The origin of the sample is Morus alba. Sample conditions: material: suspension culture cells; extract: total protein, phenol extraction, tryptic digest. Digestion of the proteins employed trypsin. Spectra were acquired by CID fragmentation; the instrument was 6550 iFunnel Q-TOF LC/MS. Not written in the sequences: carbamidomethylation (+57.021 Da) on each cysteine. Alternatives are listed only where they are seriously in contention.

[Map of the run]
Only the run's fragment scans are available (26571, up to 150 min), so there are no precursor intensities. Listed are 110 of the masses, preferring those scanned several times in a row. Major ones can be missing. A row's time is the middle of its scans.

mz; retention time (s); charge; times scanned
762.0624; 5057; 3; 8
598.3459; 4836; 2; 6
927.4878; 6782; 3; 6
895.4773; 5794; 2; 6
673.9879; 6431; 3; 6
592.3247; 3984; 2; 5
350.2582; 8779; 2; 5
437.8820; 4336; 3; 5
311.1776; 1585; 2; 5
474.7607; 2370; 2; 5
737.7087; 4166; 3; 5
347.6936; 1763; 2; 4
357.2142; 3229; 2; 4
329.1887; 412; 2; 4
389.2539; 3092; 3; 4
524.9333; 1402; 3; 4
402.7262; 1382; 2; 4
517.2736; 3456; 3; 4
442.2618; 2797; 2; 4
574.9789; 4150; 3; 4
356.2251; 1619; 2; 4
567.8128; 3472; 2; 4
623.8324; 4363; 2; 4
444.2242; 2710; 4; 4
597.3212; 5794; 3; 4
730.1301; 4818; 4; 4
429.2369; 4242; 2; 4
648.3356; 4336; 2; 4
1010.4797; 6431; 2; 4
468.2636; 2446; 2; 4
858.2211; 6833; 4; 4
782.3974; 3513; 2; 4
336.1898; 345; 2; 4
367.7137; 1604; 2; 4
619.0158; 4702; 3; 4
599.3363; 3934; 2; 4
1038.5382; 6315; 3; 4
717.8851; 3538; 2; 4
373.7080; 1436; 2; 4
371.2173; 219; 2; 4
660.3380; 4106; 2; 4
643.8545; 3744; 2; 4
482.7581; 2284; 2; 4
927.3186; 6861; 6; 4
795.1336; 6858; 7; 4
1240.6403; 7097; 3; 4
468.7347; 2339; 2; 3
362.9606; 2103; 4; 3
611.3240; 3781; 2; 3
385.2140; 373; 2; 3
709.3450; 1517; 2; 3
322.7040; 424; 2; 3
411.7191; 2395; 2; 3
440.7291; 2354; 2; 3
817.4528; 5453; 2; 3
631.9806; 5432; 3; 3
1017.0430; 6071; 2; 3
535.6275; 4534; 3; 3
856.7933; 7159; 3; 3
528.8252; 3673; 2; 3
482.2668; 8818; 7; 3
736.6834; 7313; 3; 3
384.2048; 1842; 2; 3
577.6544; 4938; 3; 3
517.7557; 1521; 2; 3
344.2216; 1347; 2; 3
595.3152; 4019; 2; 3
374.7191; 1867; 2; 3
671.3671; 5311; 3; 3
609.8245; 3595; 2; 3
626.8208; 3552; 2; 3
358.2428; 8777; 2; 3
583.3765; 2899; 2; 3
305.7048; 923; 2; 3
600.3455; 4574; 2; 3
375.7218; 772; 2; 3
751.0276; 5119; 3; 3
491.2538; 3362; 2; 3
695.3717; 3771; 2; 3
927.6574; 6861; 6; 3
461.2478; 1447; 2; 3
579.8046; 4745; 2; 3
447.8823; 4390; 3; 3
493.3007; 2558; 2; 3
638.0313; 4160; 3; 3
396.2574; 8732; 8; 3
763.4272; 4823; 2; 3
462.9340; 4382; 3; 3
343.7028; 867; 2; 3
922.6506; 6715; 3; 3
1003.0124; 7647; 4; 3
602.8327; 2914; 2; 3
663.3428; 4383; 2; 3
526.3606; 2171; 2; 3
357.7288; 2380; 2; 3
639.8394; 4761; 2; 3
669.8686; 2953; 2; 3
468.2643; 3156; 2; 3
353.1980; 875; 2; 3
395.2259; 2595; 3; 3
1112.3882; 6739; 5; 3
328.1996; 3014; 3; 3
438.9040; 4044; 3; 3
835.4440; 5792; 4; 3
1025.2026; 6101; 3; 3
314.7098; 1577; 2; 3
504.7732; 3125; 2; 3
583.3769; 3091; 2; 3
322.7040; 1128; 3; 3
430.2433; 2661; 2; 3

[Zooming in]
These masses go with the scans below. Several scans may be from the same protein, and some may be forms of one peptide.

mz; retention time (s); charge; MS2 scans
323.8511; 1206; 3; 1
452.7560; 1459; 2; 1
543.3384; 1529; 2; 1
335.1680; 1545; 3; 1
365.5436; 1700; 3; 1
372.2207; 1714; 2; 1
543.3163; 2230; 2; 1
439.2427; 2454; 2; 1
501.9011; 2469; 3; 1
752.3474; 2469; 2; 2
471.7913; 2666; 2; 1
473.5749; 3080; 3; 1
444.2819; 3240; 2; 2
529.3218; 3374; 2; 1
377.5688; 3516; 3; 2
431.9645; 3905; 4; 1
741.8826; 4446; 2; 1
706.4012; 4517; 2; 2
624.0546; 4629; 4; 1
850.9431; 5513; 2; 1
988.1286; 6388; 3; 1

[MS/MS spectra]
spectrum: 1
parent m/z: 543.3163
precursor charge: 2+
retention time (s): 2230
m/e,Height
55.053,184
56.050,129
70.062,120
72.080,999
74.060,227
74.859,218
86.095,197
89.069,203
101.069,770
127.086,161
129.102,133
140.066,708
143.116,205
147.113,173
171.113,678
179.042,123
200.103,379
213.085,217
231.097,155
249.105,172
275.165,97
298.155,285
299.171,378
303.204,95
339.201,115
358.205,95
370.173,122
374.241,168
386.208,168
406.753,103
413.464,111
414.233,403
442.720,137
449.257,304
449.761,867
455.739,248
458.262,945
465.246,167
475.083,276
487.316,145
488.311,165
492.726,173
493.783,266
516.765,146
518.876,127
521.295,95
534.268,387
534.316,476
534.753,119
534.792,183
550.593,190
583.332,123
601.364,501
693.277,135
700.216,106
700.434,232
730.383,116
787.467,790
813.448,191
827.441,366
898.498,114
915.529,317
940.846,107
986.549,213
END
Leading candidate: VAQSVNLAGVK (very high)
Assignments: 72.080 is V immonium, 86.095 is L/I immonium, 101.069 is Q immonium, 129.102 is y1-H2O, 143.116 is a2, 147.113 is y1, 171.113 is b2, 200.103 is int(AQ), 299.171 is b3, 303.204 is y3, 358.205 is a4, 374.241 is y4, 386.208 is b4, 414.233 is int(SVNL), 449.257 is y9-H2O++, 449.761 is y9-NH3++, 458.262 is y9++, 487.316 is y5, 493.783 is y10++, 534.316 is p-H2O++, 601.364 is y6, 700.434 is y7, 787.467 is y8, 898.498 is y9-NH3, 915.529 is y9, 986.549 is y10

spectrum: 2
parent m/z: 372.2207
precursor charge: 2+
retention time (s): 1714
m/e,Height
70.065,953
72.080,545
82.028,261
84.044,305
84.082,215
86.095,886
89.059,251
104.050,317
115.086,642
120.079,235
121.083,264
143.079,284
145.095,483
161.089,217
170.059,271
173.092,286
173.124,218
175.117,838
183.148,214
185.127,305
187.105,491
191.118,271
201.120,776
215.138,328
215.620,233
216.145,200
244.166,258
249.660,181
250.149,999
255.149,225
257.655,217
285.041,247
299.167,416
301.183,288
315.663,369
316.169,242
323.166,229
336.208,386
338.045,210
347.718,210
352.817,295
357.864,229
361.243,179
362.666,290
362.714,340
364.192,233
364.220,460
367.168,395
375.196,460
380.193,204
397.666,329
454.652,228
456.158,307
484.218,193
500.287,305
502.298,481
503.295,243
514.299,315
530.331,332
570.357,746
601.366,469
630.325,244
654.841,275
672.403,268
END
Leading candidate: AAVDIVR (high)
Assignments: 72.080 is V immonium, 86.095 is L/I immonium, 115.086 is a2, 143.079 is b2, 175.117 is y1, 301.183 is y5++, 502.298 is y4, 601.366 is y5, 672.403 is y6

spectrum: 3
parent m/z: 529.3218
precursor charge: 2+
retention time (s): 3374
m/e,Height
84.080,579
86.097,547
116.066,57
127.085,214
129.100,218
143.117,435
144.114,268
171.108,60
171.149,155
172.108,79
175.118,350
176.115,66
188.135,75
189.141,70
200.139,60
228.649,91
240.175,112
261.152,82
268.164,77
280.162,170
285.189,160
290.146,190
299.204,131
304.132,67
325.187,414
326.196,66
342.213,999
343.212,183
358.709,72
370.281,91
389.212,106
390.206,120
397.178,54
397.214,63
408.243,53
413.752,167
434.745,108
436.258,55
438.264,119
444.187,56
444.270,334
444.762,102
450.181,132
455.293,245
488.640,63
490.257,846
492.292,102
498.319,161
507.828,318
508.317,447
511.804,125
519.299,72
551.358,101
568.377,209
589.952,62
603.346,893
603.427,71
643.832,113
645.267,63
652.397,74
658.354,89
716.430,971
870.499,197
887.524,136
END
Leading candidate: no confident match

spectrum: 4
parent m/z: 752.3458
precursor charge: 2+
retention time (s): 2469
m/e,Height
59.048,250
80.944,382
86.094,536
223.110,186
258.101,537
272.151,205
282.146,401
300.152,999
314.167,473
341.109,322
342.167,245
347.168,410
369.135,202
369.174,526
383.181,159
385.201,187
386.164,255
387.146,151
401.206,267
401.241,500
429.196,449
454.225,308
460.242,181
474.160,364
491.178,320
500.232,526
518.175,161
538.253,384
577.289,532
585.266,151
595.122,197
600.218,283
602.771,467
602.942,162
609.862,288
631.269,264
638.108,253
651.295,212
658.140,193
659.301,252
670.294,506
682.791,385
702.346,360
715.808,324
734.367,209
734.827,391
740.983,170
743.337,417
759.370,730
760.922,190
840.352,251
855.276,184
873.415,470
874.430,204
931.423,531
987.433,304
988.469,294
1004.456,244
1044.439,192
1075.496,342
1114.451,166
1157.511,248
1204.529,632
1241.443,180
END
Leading candidate: DAIEAMNGQNLDGR (very high)
Assignments: 86.094 is L/I immonium, 282.146 is b3-H2O, 300.152 is b3, 314.167 is int(AIE), 347.168 is y3, 429.196 is b4, 460.242 is y4, 500.232 is b5, 538.253 is y10++, 602.771 is y11++, 631.269 is b6, 659.301 is y12++, 702.346 is y6, 743.337 is p-H2O++, 759.370 is y7, 873.415 is y8, 987.433 is y9-NH3, 1004.456 is y9, 1044.439 is b10, 1075.496 is y10, 1157.511 is b11, 1204.529 is y11

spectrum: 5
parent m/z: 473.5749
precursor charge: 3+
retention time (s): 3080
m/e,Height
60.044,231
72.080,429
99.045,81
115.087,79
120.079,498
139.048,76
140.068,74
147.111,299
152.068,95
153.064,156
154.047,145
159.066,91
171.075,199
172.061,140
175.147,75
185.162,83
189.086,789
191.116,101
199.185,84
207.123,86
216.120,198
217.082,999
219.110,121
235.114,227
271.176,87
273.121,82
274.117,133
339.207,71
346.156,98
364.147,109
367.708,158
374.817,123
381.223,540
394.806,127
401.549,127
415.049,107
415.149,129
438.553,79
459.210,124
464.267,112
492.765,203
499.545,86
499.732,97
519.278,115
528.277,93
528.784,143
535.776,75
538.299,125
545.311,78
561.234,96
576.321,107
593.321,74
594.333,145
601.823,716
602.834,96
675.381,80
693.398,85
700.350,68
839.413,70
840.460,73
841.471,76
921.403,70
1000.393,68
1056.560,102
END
Leading candidate: SEFAGSFVNVPHK (very high)
Assignments: 60.044 is a1, 72.080 is V immonium, 120.079 is F immonium, 147.111 is y1, 189.086 is a2, 191.116 is y3++, 217.082 is b2, 219.110 is int(FA), 364.147 is b3, 381.223 is y3, 401.549 is y11+++, 492.765 is y9++, 519.278 is y10-H2O++, 528.277 is y10++, 561.234 is b6-H2O, 594.333 is y5, 601.823 is y11++, 693.398 is y6, 840.460 is y7, 841.471 is y7 M+1, 921.403 is b9-H2O

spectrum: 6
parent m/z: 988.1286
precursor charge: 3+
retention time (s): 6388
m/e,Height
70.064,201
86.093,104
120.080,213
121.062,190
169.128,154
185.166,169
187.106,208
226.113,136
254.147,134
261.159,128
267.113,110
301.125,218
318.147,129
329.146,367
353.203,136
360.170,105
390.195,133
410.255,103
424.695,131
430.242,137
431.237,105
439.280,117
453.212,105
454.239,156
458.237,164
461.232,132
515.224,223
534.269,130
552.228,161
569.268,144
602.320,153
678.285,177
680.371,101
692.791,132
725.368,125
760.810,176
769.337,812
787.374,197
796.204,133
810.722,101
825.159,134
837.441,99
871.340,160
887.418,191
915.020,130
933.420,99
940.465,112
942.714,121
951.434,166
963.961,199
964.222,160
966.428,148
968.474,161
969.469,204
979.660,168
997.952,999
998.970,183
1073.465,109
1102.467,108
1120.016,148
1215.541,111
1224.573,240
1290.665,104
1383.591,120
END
Leading candidate: DVNWPLGWPVGGFPGPQGPYYCGAGADK (high)
Assignments: 70.064 is P immonium, 120.080 is F immonium, 187.106 is a2, 254.147 is int(PVG), 329.146 is b3, 390.195 is y4, 458.237 is int(PVGGF), 461.232 is y5, 515.224 is b4, 534.269 is int(PGPQGP), 678.285 is y7, 725.368 is b6, 769.337 is y15++, 940.465 is a8, 951.434 is b8-NH3, 968.474 is b8, 997.952 is y20++, 1224.573 is y24++, 1383.591 is y13

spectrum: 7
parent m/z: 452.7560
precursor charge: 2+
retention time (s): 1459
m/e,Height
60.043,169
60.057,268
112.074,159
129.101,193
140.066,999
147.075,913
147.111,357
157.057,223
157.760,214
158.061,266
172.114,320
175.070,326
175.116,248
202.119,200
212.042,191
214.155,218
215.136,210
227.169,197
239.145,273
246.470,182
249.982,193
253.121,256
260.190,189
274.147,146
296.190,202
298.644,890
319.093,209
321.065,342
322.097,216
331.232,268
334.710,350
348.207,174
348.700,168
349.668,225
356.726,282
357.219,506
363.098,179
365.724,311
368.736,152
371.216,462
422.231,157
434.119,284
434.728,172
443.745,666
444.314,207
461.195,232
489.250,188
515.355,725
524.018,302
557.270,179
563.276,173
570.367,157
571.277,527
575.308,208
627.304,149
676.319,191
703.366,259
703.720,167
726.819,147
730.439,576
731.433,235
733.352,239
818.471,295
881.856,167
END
Leading candidate: SSSQAIALK (very high)
Assignments: 60.043 is a1, 129.101 is y1-H2O, 147.075 is a2, 147.111 is y1, 157.057 is b2-H2O, 175.070 is b2, 331.232 is y3, 365.724 is y7++, 443.745 is p-H2O++, 444.314 is y4, 461.195 is b5, 515.355 is y5, 627.304 is b7-H2O, 730.439 is y7

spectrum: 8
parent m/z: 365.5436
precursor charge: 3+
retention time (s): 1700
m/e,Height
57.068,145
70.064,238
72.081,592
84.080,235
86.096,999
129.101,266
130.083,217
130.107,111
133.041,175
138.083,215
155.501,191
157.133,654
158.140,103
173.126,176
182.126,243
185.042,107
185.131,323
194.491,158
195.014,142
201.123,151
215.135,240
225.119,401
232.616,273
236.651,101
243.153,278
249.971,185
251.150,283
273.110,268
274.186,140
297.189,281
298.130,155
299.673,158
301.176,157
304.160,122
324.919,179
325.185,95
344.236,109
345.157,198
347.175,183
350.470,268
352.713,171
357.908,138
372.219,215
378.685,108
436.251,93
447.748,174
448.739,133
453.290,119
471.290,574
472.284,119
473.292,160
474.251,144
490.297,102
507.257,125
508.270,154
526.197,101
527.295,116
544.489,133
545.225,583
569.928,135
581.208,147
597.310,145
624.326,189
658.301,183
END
Leading candidate: unidentified

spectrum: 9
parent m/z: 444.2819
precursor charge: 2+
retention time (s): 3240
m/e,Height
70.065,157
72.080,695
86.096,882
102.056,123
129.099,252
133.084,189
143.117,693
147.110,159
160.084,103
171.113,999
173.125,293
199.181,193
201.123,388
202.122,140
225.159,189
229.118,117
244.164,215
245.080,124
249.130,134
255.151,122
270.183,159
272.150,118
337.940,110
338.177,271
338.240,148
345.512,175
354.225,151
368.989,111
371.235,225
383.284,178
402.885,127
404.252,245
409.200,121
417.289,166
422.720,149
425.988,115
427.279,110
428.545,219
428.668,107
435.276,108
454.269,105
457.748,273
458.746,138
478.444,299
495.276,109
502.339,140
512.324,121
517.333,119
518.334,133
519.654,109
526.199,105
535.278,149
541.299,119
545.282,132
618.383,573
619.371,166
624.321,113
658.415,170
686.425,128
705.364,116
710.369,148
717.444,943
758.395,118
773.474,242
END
Leading candidate: GLVTISGIK (high)
Assignments: 72.080 is V immonium, 86.096 is L/I immonium, 143.117 is a2, 147.110 is y1, 171.113 is b2, 201.123 is int(VT), 270.183 is b3, 371.235 is b4, 404.252 is y4, 435.276 is p-H2O++, 517.333 is y5, 618.383 is y6, 717.444 is y7

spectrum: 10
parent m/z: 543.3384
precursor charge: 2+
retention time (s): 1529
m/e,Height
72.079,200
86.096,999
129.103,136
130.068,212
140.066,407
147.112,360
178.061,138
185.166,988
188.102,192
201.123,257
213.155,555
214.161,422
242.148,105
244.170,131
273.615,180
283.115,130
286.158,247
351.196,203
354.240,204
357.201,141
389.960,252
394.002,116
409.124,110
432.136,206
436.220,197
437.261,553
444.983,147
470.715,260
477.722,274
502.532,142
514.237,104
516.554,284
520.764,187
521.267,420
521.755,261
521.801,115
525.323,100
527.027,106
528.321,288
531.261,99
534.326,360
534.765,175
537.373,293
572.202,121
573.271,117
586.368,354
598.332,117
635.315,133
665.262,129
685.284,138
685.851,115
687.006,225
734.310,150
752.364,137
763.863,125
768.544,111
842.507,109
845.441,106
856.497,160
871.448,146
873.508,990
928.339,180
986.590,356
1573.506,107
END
Leading candidate: VISTVVSRPK (high)
Assignments: 72.079 is V immonium, 86.096 is L/I immonium, 129.103 is y1-H2O, 147.112 is y1, 185.166 is a2, 244.170 is y2, 437.261 is y8++, 534.326 is p-H2O++, 586.368 is y5, 842.507 is b8, 856.497 is y8-NH3, 873.508 is y8, 986.590 is y9

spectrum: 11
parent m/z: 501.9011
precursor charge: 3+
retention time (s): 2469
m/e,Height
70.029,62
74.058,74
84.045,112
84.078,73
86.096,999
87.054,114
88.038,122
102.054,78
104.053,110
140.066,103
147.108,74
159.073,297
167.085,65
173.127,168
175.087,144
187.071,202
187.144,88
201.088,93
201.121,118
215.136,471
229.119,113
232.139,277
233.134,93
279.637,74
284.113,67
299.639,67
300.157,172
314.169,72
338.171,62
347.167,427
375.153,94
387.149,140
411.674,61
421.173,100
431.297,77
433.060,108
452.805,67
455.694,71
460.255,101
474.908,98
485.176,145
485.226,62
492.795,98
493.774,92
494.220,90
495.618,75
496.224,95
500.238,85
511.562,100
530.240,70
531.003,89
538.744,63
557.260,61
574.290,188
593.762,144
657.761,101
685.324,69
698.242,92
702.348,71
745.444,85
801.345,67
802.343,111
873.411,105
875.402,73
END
Same neutral mass as scan 4, in a different charge state and at about the same time. Shared peaks include scan 4's b3, b5, y3, y6 and y8.
Leading candidate: DAIEAMNGQNLDGR (very high)
Assignments: 84.045 is E-H2O immonium, 86.096 is L/I immonium, 87.054 is N immonium, 88.038 is a1, 102.054 is E immonium, 104.053 is M immonium, 159.073 is a2, 187.071 is b2, 201.088 is int(EA), 201.121 is int(LD-CO), 229.119 is int(LD), 232.139 is y2, 300.157 is b3, 314.169 is int(AIE), 347.167 is y3, 460.255 is y4, 494.220 is y9-NH3++, 496.224 is p-NH3+++, 500.238 is b5, 557.260 is y5-NH3, 574.290 is y5, 593.762 is y11-H2O++, 685.324 is y6-NH3, 702.348 is y6, 802.343 is b8, 873.411 is y8

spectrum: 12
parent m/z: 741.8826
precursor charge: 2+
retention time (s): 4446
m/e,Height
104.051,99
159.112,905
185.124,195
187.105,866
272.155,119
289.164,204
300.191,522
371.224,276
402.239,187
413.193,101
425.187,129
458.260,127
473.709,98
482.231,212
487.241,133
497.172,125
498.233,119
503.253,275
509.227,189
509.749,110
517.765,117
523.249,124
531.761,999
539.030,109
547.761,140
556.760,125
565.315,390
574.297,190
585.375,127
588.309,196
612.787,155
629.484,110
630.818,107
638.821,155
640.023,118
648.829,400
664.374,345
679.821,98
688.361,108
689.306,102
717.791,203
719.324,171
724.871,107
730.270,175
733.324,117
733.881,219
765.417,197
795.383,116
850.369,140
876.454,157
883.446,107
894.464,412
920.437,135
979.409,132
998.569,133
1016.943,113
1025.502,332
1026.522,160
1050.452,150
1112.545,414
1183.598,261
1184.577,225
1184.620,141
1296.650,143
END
Leading candidate: SVLASMETVYLNR (very high)
Assignments: 104.051 is M immonium, 159.112 is a2, 187.105 is b2, 289.164 is y2, 300.191 is b3, 371.224 is b4, 402.239 is y3, 458.260 is b5, 547.761 is y9-H2O++, 556.760 is y9++, 565.315 is y4, 648.829 is y11++, 664.374 is y5, 765.417 is y6, 876.454 is y7-H2O, 894.464 is y7, 1025.502 is y8, 1112.545 is y9, 1183.598 is y10, 1296.650 is y11

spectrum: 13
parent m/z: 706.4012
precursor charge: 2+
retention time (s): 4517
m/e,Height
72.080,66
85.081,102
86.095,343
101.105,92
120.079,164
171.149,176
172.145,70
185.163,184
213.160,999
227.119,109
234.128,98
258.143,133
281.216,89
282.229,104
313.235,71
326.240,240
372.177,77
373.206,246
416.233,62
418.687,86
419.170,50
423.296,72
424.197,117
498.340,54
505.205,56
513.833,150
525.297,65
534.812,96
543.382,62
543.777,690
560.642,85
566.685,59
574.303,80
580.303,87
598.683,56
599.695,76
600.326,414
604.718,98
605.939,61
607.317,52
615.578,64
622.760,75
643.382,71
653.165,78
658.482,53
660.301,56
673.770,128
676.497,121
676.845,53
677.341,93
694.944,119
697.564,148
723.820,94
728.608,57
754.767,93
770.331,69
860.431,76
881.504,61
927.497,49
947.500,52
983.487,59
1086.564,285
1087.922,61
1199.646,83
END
Leading candidate: LVLPQFNNLPEK (high)
Assignments: 72.080 is V immonium, 86.095 is L/I immonium, 120.079 is F immonium, 185.163 is a2, 213.160 is b2, 258.143 is y2-H2O, 326.240 is b3, 373.206 is y3, 423.296 is b4, 543.777 is y9++, 600.326 is y5, 1086.564 is y9, 1199.646 is y10

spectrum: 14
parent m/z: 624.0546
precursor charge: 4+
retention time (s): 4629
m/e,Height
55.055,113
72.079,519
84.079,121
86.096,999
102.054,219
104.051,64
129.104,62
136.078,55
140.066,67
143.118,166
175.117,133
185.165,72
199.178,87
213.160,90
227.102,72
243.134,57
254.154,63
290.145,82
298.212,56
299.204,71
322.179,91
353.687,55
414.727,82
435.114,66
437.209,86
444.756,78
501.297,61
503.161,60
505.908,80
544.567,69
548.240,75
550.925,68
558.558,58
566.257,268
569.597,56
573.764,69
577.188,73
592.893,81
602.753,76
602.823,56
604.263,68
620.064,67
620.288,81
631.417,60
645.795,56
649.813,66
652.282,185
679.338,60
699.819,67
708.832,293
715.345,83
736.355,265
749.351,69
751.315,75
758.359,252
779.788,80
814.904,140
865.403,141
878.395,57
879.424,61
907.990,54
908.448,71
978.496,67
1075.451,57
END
Leading candidate: SKNEKDDEEEVLVIEGIEFDR (very high)
Assignments: 72.079 is V immonium, 84.079 is K-NH3 immonium, 86.096 is L/I immonium, 102.054 is E immonium, 175.117 is y1, 185.165 is int(VL-CO), 213.160 is int(VL), 243.134 is int(IE), 290.145 is y2, 437.209 is y3, 503.161 is int(DEEE), 505.908 is b13+++, 548.240 is y4-H2O, 566.257 is y4, 602.753 is b10++, 652.282 is b11++, 679.338 is y5, 699.819 is b12-H2O++, 708.832 is b12++, 736.355 is y6, 749.351 is b13-H2O++, 758.359 is b13++, 814.904 is b14++, 865.403 is y7, 879.424 is b15++, 978.496 is y8, 1075.451 is b9

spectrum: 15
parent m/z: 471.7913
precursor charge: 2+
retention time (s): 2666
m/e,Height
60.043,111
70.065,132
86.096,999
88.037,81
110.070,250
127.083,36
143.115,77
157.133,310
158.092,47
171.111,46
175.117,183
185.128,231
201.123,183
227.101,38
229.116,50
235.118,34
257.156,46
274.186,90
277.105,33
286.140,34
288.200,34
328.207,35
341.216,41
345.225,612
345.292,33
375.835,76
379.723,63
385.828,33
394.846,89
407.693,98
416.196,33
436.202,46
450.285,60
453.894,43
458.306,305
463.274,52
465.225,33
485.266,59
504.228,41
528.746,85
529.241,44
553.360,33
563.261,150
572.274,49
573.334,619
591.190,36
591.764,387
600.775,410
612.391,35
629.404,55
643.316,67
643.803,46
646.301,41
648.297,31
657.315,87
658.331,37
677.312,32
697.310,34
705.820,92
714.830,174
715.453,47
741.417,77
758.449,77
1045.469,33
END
Leading candidate: AIEK(carb)LGLR (high)
Assignments: 86.096 is L/I immonium, 143.115 is int(LG-CO), 157.133 is a2, 158.092 is y1-NH3, 171.111 is int(LG), 175.117 is y1, 185.128 is b2, 288.200 is y2, 345.225 is y3, 379.723 is y6++, 458.306 is y4, 463.274 is p-NH3++, 485.266 is b4, 612.391 is y5-NH3, 629.404 is y5, 741.417 is y6-NH3, 758.449 is y6

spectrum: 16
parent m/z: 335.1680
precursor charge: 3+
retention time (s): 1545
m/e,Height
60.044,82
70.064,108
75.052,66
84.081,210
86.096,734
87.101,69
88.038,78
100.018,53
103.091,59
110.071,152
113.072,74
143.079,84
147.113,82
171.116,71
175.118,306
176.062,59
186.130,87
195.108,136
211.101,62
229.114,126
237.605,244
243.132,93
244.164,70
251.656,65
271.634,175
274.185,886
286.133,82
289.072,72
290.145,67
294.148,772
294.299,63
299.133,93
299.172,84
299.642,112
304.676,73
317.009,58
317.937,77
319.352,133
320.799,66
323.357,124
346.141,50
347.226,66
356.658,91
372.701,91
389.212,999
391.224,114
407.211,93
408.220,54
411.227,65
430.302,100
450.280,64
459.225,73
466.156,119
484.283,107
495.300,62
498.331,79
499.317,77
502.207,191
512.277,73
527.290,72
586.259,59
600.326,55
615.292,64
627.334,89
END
Leading candidate: SGHGYLDVR (moderate)
Assignments: 60.044 is a1, 86.096 is L/I immonium, 88.038 is D immonium, 110.071 is H immonium, 175.118 is y1, 195.108 is y3++, 251.656 is y4++, 274.185 is y2, 356.658 is b7-H2O++, 389.212 is y3, 484.283 is y4-H2O, 502.207 is b5, 615.292 is b6

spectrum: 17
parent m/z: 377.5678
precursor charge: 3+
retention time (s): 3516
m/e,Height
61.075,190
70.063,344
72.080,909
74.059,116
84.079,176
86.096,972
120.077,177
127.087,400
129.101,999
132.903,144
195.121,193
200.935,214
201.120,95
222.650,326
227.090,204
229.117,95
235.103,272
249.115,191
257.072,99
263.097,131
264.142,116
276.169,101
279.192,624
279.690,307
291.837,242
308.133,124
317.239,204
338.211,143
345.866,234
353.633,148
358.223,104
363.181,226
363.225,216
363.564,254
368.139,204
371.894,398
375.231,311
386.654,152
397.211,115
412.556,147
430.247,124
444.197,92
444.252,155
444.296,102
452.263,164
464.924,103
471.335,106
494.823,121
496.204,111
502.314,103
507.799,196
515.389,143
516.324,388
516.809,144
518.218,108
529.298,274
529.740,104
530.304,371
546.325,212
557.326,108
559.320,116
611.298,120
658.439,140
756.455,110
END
Leading candidate: VKFPIK(carb)LDK (low) / VKFPIKLDK(carb) (low)
Assignments for the first candidate: 70.063 is P immonium, 72.080 is V immonium, 74.059 is y1++, 84.079 is K-NH3 immonium, 86.096 is L/I immonium, 129.101 is y1-H2O, 371.894 is p-NH3+++, 375.231 is y3, 452.263 is y7++, 507.799 is y8-NH3++, 516.324 is y8++, 529.298 is y4-NH3, 546.325 is y4, 756.455 is y6

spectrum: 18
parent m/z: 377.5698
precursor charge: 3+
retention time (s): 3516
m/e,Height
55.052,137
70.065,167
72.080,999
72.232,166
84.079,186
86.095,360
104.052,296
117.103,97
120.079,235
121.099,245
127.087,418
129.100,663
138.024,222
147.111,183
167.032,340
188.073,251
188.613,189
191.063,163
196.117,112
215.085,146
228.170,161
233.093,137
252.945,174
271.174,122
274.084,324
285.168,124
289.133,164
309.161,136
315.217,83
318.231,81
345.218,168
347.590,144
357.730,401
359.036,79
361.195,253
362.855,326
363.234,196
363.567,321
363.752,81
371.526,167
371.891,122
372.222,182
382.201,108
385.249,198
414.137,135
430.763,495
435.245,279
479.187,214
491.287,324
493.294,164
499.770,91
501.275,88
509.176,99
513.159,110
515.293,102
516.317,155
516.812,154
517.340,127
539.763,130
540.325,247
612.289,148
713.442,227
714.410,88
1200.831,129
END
Leading candidate: VK(carb)FPIKLDK (high)
Assignments: 70.065 is P immonium, 72.080 is V immonium, 84.079 is K-NH3 immonium, 86.095 is L/I immonium, 120.079 is F immonium, 127.087 is b2-H2O++, 129.100 is y1-H2O, 147.111 is y1, 271.174 is b2, 371.891 is p-NH3+++, 430.763 is y7++, 515.293 is b4, 516.317 is y8++, 713.442 is y6

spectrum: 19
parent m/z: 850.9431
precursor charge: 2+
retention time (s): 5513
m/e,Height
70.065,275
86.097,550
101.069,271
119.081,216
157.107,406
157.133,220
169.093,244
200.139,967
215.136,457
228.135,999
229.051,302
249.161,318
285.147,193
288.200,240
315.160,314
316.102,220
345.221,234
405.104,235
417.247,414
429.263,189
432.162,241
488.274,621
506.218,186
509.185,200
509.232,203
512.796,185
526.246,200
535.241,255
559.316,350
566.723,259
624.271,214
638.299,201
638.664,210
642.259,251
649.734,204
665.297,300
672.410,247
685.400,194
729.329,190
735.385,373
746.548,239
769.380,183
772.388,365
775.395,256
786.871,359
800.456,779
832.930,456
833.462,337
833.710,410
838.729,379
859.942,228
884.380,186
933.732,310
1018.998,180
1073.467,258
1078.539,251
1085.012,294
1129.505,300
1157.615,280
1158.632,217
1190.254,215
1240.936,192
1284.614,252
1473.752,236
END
Leading candidate: NLSTQDLEQLAAELR (very high)
Assignments: 86.097 is L/I immonium, 157.107 is y1-H2O, 200.139 is a2, 228.135 is b2, 288.200 is y2, 417.247 is y3, 488.274 is y4, 512.796 is y9-H2O++, 559.316 is y5, 672.410 is y6, 772.388 is b7, 800.456 is y7, 1157.615 is y10, 1473.752 is y13

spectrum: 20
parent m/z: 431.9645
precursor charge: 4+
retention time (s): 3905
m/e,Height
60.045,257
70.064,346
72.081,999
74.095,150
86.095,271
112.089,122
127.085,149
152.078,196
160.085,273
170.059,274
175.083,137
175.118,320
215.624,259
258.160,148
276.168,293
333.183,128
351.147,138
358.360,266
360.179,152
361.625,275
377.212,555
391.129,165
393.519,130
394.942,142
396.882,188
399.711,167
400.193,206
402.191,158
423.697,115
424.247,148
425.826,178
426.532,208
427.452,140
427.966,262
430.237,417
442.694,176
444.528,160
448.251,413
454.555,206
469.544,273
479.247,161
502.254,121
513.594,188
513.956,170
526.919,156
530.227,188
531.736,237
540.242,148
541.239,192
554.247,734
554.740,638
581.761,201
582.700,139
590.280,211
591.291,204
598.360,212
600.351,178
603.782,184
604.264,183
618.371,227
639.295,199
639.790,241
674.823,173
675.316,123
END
Leading candidate: no peptide assigned

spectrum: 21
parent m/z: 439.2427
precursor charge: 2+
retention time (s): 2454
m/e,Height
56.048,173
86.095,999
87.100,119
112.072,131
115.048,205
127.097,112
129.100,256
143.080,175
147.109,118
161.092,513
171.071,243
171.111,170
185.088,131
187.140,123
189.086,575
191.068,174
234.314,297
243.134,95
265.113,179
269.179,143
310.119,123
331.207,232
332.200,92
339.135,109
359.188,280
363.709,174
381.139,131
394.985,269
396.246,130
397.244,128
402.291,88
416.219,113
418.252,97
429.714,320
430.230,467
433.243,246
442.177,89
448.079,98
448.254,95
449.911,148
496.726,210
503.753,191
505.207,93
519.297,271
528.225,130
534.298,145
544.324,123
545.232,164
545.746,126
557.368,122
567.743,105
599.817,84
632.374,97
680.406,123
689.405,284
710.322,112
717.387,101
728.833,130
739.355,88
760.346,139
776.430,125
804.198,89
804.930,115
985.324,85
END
Leading candidate: TSGLAGFPK (very high)
Assignments: 86.095 is L/I immonium, 87.100 is L/I immonium M+1, 161.092 is a2, 189.086 is b2, 359.188 is b4, 430.230 is b5, 448.254 is y4, 519.297 is y5, 632.374 is y6, 689.405 is y7, 776.430 is y8

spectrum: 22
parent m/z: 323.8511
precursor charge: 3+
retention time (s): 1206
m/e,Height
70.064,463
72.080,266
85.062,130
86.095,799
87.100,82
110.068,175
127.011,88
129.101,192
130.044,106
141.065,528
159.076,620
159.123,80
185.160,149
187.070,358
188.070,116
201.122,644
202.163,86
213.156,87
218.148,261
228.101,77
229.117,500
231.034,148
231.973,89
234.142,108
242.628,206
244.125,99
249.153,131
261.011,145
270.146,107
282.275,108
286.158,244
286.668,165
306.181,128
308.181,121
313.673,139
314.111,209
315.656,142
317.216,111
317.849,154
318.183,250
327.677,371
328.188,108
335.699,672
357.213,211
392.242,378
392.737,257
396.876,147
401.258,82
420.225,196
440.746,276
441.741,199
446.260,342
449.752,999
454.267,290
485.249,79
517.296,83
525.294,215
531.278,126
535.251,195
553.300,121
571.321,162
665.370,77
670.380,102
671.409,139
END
Leading candidate: ADIVHTVSK (very high)
Assignments: 72.080 is V immonium, 86.095 is L/I immonium, 87.100 is L/I immonium M+1, 129.101 is y1-H2O, 159.076 is a2, 187.070 is b2, 234.142 is y2, 317.849 is p-H2O+++, 328.188 is int(DIV), 335.699 is y6++, 392.242 is y7++, 440.746 is y8-H2O++, 449.752 is y8++, 553.300 is y5-H2O, 571.321 is y5, 670.380 is y6

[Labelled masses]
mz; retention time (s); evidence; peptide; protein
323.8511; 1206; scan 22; ADIVHTVSK; DXS
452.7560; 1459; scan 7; SSSQAIALK; adenylate kinase (W9SPM1)
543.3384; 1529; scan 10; VISTVVSRPK; Polyphenol oxidase (W9S222)
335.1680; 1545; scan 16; SGHGYLDVR (uncertain); Rhodanese domain-containing protein (W9SMZ2), if the peptide is right
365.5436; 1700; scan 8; unknown; -
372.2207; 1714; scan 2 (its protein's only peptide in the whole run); AAVDIVR; Uncharacterized protein (W9R9E8) (rests on one peptide)
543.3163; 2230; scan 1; VAQSVNLAGVK; 4-hydroxy-tetrahydrodipicolinate synthase (W9QS36)
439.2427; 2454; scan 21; TSGLAGFPK; DXS
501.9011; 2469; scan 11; DAIEAMNGQNLDGR; Glycine-rich RNA-binding protein 7 (W9QGZ6)
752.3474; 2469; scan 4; DAIEAMNGQNLDGR; Glycine-rich RNA-binding protein 7 (W9QGZ6)
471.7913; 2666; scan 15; AIEK(carb)LGLR; Glutamine synthetase (W9SNP7)
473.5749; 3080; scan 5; SEFAGSFVNVPHK; Polyphenol oxidase (W9S222)
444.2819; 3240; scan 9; GLVTISGIK; Polyphenol oxidase (W9S222)
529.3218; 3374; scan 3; unknown; -
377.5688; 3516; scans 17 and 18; VK(carb)FPIKLDK; Polyphenol oxidase (W9S222)
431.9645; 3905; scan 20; unknown; -
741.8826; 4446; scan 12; SVLASMETVYLNR; 2-oxoadipate dioxygenase/decarboxylase (W9R1L8)
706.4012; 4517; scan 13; LVLPQFNNLPEK; 2-oxoadipate dioxygenase/decarboxylase (W9R1L8)
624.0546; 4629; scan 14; SKNEKDDEEEVLVIEGIEFDR; Polyphenol oxidase (W9S222)
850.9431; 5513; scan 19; NLSTQDLEQLAAELR; DXS
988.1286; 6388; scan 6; DVNWPLGWPVGGFPGPQGPYYCGAGADK; Glutamine synthetase (W9SNP7)

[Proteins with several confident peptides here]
- Scans 5, 9, 10, 14, 17 and 18: 5 peptides of Polyphenol oxidase (L484_012127, W9S222, Morus notabilis). These scans cover residues 463-481, 485-505, 526-538 and 579-587 of its 592 residues.
- Scans 6 and 15: 2 peptides of Glutamine synthetase (L484_001109, W9SNP7, Morus notabilis). These scans cover residues 138-165 and 269-276 of its 327 residues.
- Scans 12 and 13: 2 peptides of 2-oxoadipate dioxygenase/decarboxylase (L484_021088, W9R1L8, Morus notabilis). These scans cover residues 36-48 and 285-296 of its 329 residues.
- Scans 19, 21 and 22: 3 peptides of 1-deoxy-D-xylulose-5-phosphate synthase (DXS, A0A1D8KVV2, Morus alba). These scans cover residues 83-106 and 162-170 of its 714 residues.